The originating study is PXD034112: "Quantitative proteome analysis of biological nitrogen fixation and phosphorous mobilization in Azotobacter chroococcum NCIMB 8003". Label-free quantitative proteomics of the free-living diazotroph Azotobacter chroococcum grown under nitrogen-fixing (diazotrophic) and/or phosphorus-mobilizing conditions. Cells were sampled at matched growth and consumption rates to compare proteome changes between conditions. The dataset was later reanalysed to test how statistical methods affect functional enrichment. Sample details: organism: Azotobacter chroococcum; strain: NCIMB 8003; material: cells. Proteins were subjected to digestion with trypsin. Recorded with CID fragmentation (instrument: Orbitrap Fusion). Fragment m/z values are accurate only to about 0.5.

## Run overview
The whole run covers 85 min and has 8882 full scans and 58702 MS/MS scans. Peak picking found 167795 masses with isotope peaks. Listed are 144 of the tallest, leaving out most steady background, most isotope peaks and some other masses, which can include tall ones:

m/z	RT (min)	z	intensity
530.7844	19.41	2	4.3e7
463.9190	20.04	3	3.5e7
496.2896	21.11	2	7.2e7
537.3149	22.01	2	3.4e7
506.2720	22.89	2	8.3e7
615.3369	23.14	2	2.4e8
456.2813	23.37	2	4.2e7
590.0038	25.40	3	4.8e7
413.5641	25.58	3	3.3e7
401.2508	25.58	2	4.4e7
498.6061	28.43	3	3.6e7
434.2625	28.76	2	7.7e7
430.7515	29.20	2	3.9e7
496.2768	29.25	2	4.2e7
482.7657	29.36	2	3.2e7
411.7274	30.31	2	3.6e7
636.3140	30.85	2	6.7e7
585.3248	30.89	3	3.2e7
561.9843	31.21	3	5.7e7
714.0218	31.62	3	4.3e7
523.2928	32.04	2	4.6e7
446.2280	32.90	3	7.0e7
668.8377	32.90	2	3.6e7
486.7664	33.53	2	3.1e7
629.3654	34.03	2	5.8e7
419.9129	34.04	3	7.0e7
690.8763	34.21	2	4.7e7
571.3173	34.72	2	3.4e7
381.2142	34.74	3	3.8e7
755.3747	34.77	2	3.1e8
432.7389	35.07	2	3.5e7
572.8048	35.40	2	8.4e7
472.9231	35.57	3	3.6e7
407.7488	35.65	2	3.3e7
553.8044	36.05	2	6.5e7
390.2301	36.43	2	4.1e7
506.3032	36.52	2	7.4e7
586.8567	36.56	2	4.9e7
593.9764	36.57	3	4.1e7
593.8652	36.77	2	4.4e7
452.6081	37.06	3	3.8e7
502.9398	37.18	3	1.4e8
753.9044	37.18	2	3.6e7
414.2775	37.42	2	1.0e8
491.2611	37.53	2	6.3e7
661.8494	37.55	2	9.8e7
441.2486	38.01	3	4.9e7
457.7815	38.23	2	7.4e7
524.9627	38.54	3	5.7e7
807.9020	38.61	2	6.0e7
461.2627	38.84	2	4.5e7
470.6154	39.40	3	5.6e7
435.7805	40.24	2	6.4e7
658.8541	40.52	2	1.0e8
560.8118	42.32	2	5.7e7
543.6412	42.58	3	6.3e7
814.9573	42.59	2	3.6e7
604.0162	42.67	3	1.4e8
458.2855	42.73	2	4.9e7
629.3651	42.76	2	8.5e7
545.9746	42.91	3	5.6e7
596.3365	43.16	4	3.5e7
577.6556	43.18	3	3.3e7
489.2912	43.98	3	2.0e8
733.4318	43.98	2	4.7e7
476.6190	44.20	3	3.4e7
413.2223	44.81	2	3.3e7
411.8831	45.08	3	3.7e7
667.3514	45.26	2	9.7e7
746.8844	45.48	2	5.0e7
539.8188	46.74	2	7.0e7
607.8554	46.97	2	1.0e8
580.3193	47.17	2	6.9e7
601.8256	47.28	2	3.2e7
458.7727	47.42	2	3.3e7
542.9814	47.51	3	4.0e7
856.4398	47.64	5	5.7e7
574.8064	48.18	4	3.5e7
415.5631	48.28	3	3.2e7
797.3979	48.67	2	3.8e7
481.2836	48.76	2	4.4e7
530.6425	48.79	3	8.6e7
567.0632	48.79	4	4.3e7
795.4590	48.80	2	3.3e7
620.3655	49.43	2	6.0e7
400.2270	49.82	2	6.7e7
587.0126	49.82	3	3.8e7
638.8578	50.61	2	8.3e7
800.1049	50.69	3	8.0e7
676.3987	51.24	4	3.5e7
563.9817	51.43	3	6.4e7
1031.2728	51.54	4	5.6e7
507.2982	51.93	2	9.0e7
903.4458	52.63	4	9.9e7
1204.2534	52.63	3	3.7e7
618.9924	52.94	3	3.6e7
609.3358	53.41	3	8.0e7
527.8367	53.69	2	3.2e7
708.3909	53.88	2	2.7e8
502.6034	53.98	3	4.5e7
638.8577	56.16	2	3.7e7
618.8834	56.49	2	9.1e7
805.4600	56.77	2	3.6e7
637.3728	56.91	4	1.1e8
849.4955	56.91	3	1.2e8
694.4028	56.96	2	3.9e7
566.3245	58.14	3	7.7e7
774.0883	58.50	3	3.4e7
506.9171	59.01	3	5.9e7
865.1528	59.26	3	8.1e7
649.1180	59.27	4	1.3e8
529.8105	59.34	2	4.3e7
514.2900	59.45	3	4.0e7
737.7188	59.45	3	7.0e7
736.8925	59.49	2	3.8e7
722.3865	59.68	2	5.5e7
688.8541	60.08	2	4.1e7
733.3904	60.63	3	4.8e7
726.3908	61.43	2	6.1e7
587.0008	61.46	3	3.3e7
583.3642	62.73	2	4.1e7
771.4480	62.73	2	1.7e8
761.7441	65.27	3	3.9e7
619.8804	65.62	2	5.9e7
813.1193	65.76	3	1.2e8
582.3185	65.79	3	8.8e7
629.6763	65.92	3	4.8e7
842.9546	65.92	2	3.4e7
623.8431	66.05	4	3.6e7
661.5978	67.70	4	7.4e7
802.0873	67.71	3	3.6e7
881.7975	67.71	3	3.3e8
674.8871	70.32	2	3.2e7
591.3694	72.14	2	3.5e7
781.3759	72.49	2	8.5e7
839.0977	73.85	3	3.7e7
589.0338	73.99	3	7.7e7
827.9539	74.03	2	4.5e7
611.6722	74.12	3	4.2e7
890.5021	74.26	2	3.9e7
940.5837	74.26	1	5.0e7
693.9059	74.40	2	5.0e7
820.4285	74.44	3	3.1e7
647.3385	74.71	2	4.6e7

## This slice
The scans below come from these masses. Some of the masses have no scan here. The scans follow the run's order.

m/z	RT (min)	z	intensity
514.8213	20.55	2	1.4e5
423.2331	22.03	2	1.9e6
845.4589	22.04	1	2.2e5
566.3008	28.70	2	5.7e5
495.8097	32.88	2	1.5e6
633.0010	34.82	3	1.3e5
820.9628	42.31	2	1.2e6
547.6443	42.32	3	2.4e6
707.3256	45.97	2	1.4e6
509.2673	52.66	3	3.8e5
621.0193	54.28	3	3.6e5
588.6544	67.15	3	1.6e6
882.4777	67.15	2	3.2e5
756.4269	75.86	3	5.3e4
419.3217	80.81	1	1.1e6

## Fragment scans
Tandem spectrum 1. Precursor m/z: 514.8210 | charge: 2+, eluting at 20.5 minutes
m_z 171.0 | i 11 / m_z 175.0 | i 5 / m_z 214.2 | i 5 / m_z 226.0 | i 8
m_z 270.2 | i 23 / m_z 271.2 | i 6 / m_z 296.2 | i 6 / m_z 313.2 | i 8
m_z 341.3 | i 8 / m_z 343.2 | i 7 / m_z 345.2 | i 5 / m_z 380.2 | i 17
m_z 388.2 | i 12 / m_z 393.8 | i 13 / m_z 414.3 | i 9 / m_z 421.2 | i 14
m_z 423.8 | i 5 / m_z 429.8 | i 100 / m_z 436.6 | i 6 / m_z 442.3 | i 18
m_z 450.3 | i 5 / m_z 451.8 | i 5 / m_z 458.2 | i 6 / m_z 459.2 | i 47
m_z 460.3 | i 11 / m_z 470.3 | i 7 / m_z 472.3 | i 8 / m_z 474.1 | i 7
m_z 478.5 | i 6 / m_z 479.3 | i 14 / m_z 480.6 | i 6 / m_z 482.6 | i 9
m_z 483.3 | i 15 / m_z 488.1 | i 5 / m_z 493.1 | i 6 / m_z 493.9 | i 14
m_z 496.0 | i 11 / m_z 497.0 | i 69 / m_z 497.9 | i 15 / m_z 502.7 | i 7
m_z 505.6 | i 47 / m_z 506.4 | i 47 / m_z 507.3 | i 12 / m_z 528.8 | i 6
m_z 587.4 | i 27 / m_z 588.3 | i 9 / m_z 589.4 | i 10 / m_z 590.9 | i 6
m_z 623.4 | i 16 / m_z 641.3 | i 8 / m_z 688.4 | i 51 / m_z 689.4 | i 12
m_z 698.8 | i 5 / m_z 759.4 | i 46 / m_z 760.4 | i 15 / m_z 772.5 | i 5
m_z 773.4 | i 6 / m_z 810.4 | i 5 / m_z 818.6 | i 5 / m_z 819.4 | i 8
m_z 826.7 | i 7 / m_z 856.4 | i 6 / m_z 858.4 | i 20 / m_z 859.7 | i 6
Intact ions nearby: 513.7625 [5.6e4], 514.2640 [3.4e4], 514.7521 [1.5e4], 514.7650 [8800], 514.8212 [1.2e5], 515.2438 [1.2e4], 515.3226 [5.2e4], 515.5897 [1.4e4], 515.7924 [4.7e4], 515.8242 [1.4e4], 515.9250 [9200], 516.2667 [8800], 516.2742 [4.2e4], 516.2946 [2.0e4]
Potential peptides:
1. AVVATKANVR [99%]
Matched peaks:
- 171.0: b(2)
- 175.0: y(1)
- 270.2: b(3)
- 313.2: a(4)
- 341.3: b(4)
- 380.2: y(7)^2
- 388.2: y(3)
- 414.3: a(5)
- 429.8: y(8)^2
- 442.3: b(5)
- 459.2: y(4)
- 460.3: y(4) iso1
- 479.3: y(9)^2
- 505.6: precursor-18^2
- 587.4: y(5)
- 588.3: y(5) iso1
- 623.4: b(7)-18
- 641.3: b(7)
- 688.4: y(6)
- 689.4: y(6) iso1
- 759.4: y(7)
- 760.4: y(7) iso1
- 858.4: y(8)

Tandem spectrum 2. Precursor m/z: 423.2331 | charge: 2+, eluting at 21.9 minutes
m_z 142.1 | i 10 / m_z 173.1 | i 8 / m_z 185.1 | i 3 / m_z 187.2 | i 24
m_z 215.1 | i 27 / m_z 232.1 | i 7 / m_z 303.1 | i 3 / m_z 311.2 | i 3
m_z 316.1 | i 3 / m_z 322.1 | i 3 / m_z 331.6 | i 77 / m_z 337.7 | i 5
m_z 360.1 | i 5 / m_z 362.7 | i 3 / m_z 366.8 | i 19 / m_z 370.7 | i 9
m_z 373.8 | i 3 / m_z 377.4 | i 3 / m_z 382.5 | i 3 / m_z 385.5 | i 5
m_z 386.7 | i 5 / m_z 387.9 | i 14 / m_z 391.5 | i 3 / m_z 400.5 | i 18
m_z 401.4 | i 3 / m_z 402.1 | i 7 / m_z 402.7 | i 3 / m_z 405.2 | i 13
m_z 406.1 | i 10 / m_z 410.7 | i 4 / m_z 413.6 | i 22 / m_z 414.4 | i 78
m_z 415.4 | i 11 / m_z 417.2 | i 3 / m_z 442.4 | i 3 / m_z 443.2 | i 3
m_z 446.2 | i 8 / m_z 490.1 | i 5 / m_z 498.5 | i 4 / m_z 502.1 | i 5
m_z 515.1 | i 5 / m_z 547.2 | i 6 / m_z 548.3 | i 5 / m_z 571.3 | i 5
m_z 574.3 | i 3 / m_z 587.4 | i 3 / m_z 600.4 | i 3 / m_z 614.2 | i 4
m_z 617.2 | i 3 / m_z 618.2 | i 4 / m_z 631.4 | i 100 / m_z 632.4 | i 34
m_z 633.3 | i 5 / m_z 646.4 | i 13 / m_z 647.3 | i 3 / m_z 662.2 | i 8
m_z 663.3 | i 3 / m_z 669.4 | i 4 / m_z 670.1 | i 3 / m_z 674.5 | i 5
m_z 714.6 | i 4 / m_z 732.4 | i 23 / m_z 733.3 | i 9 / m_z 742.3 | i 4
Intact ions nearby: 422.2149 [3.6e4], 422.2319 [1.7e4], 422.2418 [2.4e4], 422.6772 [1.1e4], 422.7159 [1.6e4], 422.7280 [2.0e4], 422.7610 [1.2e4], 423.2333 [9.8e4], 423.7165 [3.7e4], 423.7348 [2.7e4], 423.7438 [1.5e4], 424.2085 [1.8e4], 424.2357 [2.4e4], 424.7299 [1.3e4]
Potential peptides:
1. ITGQDVGR [99%]
Matched peaks:
- 187.2: a(2)
- 215.1: b(2)
- 232.1: y(2)
- 366.8: y(7)^2
- 414.4: precursor-18^2
- 446.2: y(4)
- 515.1: b(5)
- 574.3: y(5)
- 631.4: y(6)
- 632.4: y(6) iso1
- 732.4: y(7)
- 733.3: y(7) iso1

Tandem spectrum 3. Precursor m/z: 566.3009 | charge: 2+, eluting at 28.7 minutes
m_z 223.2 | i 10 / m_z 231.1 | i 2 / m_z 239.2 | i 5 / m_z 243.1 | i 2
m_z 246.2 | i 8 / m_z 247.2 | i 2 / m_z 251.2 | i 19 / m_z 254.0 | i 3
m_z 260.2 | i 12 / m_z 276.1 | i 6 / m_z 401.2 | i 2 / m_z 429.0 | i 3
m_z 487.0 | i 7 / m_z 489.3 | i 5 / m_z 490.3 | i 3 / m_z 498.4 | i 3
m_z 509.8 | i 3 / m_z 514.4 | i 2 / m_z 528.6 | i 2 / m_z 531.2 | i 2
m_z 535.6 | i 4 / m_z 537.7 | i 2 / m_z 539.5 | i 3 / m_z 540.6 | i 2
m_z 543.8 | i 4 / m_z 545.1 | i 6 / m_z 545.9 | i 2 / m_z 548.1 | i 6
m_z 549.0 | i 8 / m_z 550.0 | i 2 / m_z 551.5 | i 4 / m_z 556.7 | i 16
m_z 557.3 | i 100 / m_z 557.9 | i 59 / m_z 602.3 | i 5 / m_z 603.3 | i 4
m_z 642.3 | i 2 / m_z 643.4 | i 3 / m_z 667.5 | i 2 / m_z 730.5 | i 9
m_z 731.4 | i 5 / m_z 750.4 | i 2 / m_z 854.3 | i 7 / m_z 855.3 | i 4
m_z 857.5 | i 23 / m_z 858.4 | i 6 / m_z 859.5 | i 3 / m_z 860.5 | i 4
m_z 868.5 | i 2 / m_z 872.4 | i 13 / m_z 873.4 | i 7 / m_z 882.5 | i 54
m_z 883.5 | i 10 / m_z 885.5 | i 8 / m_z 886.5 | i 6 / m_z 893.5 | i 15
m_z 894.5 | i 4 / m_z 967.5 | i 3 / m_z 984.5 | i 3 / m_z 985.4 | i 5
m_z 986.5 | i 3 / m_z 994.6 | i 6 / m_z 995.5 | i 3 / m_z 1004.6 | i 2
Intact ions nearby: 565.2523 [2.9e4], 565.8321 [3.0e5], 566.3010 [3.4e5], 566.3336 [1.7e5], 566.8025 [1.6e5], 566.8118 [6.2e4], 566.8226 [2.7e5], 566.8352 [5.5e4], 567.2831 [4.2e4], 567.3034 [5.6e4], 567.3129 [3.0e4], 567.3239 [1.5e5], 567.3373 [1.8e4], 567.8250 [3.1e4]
Potential peptides:
1. HTYLQNDLK [99%]
Matched peaks:
- 239.2: b(2)
- 260.2: y(2)
- 489.3: y(4)
- 557.3: precursor-18^2
- 643.4: b(5)
- 730.5: y(6)
- 731.4: y(6) iso1
- 854.3: b(7)-18
- 872.4: b(7)
- 873.4: b(7) iso1
- 893.5: y(7)
- 894.5: y(7) iso1
- 967.5: b(8)-18
- 985.4: b(8)
- 986.5: b(8) iso1
- 994.6: y(8)
- 995.5: y(8) iso1

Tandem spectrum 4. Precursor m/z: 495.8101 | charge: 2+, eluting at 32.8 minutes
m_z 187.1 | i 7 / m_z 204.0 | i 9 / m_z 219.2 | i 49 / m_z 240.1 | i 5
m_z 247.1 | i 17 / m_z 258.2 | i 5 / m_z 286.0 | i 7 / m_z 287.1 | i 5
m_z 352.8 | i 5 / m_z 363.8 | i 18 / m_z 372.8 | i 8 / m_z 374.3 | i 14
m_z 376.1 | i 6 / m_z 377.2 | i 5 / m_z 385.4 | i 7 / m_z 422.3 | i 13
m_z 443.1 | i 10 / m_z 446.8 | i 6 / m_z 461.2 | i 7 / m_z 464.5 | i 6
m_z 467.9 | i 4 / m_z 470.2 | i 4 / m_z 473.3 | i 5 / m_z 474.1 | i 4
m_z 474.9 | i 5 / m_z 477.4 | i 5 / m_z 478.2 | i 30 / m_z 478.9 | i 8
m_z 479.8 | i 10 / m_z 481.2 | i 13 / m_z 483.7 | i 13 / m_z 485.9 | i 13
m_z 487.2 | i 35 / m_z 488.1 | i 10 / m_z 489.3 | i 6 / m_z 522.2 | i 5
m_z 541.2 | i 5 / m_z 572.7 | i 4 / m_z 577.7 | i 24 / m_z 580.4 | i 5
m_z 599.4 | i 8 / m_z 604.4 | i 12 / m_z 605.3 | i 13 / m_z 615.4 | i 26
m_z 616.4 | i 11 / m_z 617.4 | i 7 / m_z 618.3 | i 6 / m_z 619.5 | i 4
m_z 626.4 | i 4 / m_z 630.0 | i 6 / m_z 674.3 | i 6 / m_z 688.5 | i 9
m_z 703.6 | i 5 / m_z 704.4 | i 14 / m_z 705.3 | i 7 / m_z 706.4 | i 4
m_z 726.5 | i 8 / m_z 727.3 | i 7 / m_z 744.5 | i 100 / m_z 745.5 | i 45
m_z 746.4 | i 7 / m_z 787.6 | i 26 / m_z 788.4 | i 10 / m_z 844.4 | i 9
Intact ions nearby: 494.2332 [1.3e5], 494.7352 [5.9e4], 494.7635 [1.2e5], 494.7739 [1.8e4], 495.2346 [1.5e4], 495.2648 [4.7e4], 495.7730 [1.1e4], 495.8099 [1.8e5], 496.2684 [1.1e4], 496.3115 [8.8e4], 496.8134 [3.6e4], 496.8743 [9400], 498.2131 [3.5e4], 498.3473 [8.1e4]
Potential peptides:
1. FVEKLAVGK [99%]
Matched peaks:
- 187.1: y(2)-17
- 204.0: y(2)
- 219.2: a(2)
- 247.1: b(2)
- 374.3: y(4)
- 376.1: b(3)
- 422.3: y(8)^2
- 470.2: y(5)-17
- 599.4: b(5)-18
- 615.4: y(6)
- 616.4: y(6) iso1
- 688.5: b(6)
- 726.5: y(7)-18
- 744.5: y(7)
- 745.5: y(7) iso1
- 787.6: b(7)
- 788.4: b(7) iso1
- 844.4: b(8)

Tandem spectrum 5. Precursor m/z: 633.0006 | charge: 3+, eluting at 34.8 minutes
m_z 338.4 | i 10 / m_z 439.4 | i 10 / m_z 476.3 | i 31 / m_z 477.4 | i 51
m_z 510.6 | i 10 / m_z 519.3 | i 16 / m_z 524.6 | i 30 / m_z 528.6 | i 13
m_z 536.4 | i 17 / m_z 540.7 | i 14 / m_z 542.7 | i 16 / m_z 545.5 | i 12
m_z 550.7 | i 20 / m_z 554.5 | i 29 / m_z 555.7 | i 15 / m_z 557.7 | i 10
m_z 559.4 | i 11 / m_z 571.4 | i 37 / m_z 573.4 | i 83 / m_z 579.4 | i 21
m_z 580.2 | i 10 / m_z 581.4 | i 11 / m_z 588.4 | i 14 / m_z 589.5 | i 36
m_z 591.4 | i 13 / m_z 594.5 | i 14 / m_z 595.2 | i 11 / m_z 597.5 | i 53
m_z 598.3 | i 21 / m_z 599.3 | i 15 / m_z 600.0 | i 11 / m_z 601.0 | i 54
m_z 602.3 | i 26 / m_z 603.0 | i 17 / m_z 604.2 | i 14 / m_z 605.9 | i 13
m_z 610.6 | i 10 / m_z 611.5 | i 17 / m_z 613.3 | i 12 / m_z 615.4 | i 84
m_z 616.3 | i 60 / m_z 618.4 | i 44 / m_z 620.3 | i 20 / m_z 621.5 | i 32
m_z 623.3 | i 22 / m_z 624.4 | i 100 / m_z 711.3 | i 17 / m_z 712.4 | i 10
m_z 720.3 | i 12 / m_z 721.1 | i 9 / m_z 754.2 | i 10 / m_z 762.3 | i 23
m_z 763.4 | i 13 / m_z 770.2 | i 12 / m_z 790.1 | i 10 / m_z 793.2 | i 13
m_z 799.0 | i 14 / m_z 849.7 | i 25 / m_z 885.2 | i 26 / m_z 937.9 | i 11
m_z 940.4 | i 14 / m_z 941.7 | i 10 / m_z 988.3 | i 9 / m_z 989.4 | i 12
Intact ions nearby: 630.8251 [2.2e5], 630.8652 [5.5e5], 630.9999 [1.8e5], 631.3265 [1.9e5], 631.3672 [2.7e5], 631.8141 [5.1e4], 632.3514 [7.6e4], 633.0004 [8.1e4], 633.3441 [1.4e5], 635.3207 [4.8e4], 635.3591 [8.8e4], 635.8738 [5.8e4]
Potential peptides:
1. KATPAQMQTFQENFKK [99%]
Matched peaks:
- 519.3: y(4)-17
- 536.4: y(4)
- 597.5: b(6)
- 711.3: b(7)-17
- 712.4: b(7)-17 iso1
- 799.0: y(13)^2
- 849.7: y(14)^2
- 885.2: y(15)^2
- 940.4: y(7)

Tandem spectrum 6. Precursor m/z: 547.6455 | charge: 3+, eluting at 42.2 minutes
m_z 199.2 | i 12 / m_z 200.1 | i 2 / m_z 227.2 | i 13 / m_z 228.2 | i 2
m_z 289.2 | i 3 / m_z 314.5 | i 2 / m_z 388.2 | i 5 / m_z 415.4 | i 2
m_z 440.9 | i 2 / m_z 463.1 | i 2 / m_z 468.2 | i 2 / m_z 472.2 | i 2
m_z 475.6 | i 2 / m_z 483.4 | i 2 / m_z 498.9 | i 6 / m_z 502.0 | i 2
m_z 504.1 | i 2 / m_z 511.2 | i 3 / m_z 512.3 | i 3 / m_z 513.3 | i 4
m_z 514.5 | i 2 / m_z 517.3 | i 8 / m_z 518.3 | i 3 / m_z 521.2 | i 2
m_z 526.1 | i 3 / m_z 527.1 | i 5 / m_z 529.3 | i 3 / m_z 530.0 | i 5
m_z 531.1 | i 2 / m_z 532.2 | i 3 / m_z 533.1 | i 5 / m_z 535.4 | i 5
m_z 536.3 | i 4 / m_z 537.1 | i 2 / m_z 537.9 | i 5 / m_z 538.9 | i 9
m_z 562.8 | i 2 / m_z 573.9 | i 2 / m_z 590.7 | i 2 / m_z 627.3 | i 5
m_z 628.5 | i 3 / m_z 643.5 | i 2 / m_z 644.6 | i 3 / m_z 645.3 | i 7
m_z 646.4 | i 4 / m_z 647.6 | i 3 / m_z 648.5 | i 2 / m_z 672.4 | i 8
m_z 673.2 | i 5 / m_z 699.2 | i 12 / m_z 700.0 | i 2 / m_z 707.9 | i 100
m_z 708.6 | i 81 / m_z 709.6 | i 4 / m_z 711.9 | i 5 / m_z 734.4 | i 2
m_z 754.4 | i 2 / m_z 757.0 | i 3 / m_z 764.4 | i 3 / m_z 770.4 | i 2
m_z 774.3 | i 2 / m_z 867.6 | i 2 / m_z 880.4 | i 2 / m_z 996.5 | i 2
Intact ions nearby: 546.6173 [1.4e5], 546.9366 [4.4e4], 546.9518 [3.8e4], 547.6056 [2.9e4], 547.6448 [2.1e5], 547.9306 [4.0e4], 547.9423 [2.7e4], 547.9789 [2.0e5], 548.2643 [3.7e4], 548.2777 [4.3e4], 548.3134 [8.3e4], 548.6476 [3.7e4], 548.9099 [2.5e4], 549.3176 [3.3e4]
Potential peptides:
1. LIAGAKAEIEQEVNR [99%]
Matched peaks:
- 199.2: a(2)
- 227.2: b(2)
- 289.2: y(2)
- 388.2: y(3)
- 498.9: b(10)^2
- 517.3: y(4)
- 518.3: y(4) iso1
- 562.8: b(11)^2
- 645.3: y(5)
- 646.4: y(5) iso1
- 672.4: y(12)^2
- 699.2: y(13)-18^2 or y(13)-17^2
- 707.9: y(13)^2
- 754.4: b(8)
- 764.4: y(14)^2
- 774.3: y(6)
- 867.6: b(9)

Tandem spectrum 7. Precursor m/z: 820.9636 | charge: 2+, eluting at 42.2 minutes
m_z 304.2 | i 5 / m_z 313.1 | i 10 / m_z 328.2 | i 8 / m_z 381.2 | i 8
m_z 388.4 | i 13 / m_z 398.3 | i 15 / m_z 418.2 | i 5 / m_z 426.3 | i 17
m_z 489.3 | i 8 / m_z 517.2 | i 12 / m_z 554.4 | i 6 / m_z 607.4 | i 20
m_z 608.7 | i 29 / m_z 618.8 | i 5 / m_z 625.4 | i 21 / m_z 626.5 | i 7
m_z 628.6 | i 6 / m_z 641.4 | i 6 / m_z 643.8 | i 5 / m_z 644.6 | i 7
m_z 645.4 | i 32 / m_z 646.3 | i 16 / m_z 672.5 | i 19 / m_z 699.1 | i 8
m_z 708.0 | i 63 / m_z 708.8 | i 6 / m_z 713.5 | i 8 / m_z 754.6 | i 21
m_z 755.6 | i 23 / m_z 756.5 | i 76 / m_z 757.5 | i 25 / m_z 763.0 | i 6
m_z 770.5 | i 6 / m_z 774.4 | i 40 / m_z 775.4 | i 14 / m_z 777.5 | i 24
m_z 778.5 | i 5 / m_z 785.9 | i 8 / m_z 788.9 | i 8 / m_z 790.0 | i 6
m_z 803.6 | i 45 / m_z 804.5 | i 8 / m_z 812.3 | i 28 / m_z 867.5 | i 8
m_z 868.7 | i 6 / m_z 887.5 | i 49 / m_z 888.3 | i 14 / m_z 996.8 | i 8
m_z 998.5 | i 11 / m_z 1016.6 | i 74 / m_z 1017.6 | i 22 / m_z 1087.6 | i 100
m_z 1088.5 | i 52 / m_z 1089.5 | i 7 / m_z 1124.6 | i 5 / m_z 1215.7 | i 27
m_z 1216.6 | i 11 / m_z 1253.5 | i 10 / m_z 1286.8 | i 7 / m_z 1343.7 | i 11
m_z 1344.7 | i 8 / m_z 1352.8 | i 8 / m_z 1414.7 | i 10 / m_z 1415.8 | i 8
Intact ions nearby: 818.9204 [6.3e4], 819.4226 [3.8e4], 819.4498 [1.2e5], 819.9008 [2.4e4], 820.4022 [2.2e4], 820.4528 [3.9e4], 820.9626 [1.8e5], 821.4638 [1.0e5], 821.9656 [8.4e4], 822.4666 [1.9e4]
Same neutral mass as scan 6, at another charge and at about the same time. Recurring here: scan 6's b(8), b(9), y(3), y(4), y(5), y(6), y(12)^2 and y(13)^2.
Potential peptides:
1. LIAGAKAEIEQEVNR [99%]
Matched peaks:
- 388.4: y(3)
- 398.3: a(5)
- 426.3: b(5)
- 517.2: y(4)
- 554.4: b(6)
- 607.4: b(7)-18
- 608.7: y(10)^2
- 625.4: b(7)
- 626.5: b(7) iso1
- 643.8: y(11)^2
- 645.4: y(5)
- 646.3: y(5) iso1
- 672.5: y(12)^2
- 699.1: y(13)-18^2
- 708.0: y(13)^2
- 754.6: b(8)
- 755.6: y(14)-18^2
- 774.4: y(6)
- 775.4: y(6) iso1
- 812.3: precursor-18^2
- 867.5: b(9)
- 868.7: b(9) iso1
- 887.5: y(7)
- 888.3: y(7) iso1
- 996.8: b(10)
- 998.5: y(8)-18
- 1016.6: y(8)
- 1017.6: y(8) iso1
- 1087.6: y(9)
- 1088.5: y(9) iso1
- 1124.6: b(11)
- 1215.7: y(10)
- 1216.6: y(10) iso1
- 1286.8: y(11)
- 1343.7: y(12)
- 1344.7: y(12) iso1
- 1352.8: b(13)
- 1414.7: y(13)
- 1415.8: y(13) iso1

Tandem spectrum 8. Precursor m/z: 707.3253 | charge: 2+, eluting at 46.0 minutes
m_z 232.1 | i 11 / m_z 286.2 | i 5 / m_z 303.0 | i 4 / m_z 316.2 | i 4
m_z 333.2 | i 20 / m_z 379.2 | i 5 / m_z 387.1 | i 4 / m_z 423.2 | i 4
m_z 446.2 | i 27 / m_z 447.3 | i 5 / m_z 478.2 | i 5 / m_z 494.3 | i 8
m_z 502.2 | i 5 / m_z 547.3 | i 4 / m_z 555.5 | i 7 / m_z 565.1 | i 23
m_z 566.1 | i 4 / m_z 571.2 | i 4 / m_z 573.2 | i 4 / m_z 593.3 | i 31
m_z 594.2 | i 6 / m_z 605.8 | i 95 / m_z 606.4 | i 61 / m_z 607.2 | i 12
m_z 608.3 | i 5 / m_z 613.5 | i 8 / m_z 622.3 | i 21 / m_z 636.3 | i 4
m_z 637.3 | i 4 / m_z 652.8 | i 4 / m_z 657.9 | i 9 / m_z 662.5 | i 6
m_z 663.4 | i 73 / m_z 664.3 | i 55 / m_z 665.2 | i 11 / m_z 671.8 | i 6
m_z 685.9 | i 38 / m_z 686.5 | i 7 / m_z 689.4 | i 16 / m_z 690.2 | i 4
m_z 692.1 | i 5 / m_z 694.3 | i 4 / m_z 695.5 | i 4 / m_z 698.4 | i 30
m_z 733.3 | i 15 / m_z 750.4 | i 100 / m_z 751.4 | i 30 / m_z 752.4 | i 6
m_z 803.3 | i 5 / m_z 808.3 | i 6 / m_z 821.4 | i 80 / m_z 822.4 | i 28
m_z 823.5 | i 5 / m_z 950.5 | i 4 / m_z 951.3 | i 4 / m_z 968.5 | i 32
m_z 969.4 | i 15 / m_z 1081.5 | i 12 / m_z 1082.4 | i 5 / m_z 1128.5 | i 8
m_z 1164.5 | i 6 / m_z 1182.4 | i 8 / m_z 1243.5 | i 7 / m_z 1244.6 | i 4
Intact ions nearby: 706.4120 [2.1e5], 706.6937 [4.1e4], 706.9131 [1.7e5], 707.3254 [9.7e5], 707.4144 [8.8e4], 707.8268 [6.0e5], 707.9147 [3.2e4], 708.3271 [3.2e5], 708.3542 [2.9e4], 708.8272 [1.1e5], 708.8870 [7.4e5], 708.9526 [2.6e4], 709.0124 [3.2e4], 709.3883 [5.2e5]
Potential peptides:
1. VADC(cam)FASGC(cam)LTGR [99%]
Matched peaks:
- 232.1: y(2)
- 286.2: b(3)
- 316.2: y(3)-17
- 333.2: y(3)
- 446.2: b(4)
- 447.3: b(4) iso1
- 565.1: y(10)^2
- 593.3: b(5)
- 594.2: b(5) iso1
- 606.4: y(5)
- 622.3: y(11)^2
- 657.9: y(12)^2
- 663.4: y(6)
- 698.4: precursor-18^2
- 733.3: b(7)-18
- 750.4: y(7)
- 803.3: y(8)-18
- 808.3: b(8)
- 821.4: y(8)
- 822.4: y(8) iso1
- 968.5: y(9)
- 969.4: y(9) iso1
- 1081.5: b(10)
- 1082.4: b(10) iso1
- 1128.5: y(10)
- 1164.5: b(11)-18
- 1182.4: b(11)
- 1243.5: y(11)
- 1244.6: y(11) iso1

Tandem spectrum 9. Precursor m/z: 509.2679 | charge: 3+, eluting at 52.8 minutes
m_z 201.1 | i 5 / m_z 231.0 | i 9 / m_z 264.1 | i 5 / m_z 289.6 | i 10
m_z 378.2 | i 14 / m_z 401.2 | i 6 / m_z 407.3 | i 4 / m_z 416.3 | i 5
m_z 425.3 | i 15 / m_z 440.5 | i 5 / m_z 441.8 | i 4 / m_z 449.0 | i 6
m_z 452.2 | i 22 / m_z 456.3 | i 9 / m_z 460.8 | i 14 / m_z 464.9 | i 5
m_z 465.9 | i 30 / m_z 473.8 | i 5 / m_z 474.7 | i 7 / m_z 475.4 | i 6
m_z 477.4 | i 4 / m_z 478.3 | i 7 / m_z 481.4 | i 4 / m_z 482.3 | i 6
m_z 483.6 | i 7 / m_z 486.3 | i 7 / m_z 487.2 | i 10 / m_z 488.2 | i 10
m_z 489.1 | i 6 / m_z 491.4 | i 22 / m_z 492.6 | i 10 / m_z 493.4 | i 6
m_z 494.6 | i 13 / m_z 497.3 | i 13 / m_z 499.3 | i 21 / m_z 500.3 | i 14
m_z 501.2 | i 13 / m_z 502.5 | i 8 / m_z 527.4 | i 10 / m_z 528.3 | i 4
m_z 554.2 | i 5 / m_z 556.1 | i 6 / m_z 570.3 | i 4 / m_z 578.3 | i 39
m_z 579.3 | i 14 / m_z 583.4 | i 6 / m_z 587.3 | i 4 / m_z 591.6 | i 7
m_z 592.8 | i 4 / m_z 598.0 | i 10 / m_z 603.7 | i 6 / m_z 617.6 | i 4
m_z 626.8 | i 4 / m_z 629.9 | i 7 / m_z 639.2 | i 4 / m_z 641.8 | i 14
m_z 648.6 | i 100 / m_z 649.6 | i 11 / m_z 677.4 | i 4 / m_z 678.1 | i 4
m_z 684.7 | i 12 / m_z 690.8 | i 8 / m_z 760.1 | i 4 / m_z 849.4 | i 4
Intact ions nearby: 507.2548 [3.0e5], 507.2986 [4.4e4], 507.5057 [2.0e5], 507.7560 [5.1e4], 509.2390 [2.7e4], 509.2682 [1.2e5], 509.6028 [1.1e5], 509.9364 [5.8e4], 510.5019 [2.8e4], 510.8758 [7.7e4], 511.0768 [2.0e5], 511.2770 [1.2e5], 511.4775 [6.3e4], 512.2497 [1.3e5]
Potential peptides:
1. TETVRDFVSLAC(cam)K [99%]
Matched peaks:
- 231.0: b(2)
- 289.6: y(5)^2
- 378.2: y(3)
- 425.3: b(7)^2
- 465.9: b(8)-18^2
- 491.4: y(4)
- 570.3: b(5)-17
- 578.3: y(5)
- 579.3: y(5) iso1
- 587.3: b(5)
- 598.0: y(10)^2
- 648.6: y(11)^2
- 677.4: y(6)
- 690.8: b(12)^2
- 849.4: b(7)

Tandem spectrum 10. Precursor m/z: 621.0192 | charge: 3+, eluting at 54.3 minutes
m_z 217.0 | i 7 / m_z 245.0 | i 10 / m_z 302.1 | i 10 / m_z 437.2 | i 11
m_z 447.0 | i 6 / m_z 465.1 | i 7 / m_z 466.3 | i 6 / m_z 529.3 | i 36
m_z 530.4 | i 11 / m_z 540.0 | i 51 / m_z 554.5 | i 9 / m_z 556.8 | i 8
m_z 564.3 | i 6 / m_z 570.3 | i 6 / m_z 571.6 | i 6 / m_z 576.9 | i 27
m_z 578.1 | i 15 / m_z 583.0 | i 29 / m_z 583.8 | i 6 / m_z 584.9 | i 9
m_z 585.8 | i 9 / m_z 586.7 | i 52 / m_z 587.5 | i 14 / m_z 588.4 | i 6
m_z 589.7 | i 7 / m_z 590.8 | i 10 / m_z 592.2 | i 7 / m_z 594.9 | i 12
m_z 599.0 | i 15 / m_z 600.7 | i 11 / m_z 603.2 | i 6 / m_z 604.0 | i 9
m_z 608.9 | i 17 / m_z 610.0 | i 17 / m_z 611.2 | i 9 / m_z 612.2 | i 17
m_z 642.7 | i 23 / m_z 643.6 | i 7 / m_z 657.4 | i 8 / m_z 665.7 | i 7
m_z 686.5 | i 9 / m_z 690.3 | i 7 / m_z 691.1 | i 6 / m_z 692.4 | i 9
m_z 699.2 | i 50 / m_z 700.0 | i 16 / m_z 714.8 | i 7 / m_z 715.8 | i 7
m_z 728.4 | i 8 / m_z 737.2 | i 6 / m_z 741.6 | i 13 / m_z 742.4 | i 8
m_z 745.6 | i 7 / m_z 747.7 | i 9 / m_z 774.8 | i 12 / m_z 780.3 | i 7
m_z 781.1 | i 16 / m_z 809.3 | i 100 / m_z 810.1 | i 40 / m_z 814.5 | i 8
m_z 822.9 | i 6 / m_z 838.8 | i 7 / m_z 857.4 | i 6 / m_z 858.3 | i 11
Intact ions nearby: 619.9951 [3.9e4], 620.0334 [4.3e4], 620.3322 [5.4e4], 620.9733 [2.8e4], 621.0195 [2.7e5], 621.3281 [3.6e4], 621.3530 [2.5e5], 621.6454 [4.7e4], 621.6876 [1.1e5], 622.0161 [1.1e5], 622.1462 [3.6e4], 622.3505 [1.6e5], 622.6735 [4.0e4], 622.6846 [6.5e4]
Potential peptides:
1. DEGYIEKLVQVNRVAK [99%]
Matched peaks:
- 217.0: a(2)
- 245.0: b(2)
- 302.1: b(3)
- 465.1: b(4)
- 540.0: y(14)^3
- 570.3: y(5)-17
- 583.0: y(15)^3
- 642.7: y(11)^2
- 686.5: y(6)
- 699.2: y(12)^2
- 809.3: y(14)^2
- 814.5: y(7)
- 858.3: b(15)^2

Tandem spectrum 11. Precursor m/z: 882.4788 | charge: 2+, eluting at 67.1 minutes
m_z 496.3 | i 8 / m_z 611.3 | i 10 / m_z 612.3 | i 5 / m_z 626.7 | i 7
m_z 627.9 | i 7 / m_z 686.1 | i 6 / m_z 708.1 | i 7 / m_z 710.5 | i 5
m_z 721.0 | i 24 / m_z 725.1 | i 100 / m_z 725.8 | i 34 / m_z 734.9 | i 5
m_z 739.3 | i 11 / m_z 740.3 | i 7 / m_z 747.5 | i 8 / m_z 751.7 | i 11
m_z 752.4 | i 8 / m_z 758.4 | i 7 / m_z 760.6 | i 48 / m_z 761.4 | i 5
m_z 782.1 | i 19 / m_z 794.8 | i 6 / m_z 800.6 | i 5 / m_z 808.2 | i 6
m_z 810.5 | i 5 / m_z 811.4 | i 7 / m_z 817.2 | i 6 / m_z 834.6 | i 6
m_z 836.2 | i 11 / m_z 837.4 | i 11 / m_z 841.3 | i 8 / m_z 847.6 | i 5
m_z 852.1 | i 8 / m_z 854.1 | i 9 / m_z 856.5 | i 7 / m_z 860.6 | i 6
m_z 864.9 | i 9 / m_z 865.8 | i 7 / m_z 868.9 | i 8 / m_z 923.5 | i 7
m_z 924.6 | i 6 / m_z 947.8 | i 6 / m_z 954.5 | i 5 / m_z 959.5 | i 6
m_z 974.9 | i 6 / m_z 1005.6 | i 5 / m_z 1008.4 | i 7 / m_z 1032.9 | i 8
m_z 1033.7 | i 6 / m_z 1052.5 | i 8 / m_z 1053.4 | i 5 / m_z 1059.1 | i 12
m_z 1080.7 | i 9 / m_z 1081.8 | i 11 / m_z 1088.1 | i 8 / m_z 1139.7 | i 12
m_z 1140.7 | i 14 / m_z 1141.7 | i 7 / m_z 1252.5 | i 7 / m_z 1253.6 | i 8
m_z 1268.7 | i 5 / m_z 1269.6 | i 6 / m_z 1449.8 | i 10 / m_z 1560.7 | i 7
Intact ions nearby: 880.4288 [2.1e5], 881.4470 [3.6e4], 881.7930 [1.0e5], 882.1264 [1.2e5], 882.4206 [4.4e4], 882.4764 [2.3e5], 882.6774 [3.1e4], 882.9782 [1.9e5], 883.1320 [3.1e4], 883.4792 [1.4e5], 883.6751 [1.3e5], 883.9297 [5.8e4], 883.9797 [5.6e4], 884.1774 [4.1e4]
Potential peptides:
1. MIAPVLSEIAKDYEGK [99%]
Matched peaks:
- 496.3: y(4)
- 611.3: y(5)
- 612.3: y(5) iso1
- 725.1: y(13)^2
- 739.3: y(6)
- 751.7: y(14)-18^2
- 760.6: y(14)^2
- 810.5: y(7)
- 841.3: b(8)
- 923.5: y(8)
- 954.5: b(9)
- 1052.5: y(9)
- 1053.4: y(9) iso1
- 1139.7: y(10)
- 1252.5: y(11)
- 1268.7: b(12)
- 1560.7: b(14)

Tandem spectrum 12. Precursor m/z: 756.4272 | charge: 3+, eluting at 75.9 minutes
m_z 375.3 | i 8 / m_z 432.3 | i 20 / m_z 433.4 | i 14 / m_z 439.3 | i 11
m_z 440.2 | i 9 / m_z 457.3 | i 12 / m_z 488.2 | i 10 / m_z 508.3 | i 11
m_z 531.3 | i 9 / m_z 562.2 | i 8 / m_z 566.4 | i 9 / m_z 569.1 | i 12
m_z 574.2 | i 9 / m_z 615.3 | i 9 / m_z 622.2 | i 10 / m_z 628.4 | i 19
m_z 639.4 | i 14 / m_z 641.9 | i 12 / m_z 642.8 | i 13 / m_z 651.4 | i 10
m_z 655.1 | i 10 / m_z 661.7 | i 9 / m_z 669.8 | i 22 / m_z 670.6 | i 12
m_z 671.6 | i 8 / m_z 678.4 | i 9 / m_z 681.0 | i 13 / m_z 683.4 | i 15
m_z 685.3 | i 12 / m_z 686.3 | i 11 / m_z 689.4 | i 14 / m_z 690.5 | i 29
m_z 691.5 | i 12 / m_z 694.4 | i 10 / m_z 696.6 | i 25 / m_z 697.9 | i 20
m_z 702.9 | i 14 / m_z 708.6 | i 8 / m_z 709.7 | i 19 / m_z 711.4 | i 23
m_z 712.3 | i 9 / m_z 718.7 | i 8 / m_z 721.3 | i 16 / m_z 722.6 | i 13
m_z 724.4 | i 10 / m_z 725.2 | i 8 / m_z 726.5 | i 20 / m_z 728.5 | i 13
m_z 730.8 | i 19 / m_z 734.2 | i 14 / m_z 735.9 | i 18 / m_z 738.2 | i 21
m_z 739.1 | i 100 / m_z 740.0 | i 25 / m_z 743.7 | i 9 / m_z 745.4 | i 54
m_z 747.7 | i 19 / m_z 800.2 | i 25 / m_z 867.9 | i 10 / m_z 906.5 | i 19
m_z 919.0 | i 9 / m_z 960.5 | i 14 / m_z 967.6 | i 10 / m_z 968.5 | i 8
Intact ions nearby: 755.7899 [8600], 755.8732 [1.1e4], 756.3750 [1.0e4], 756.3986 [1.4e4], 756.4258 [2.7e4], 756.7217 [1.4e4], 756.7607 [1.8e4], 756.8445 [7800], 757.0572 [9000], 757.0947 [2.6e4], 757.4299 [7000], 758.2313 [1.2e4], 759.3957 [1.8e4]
Potential peptides:
1. GSAVAAVIGAVAGGLLGAAAEEGVTR [90%]
Matched peaks:
- 375.3: y(3)
- 432.3: y(4)
- 457.3: b(6)
- 690.5: y(6)
- 691.5: y(6) iso1
- 718.7: b(18)^2
- 726.5: b(9)
- 745.4: b(19)-18^2
- 800.2: y(18)^2
- 960.5: y(10)
- 967.6: b(12)
- 968.5: b(12) iso1

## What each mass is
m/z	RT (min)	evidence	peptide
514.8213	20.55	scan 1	AVVATKANVR
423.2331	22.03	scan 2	ITGQDVGR
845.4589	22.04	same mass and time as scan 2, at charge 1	ITGQDVGR
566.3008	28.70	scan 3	HTYLQNDLK
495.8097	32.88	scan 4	FVEKLAVGK
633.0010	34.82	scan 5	KATPAQMQTFQENFKK
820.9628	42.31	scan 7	LIAGAKAEIEQEVNR
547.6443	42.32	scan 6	LIAGAKAEIEQEVNR
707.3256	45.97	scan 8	VADC(cam)FASGC(cam)LTGR
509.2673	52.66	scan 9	TETVRDFVSLAC(cam)K
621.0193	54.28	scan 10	DEGYIEKLVQVNRVAK
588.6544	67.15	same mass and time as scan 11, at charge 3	MIAPVLSEIAKDYEGK
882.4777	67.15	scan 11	MIAPVLSEIAKDYEGK
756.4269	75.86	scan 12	GSAVAAVIGAVAGGLLGAAAEEGVTR
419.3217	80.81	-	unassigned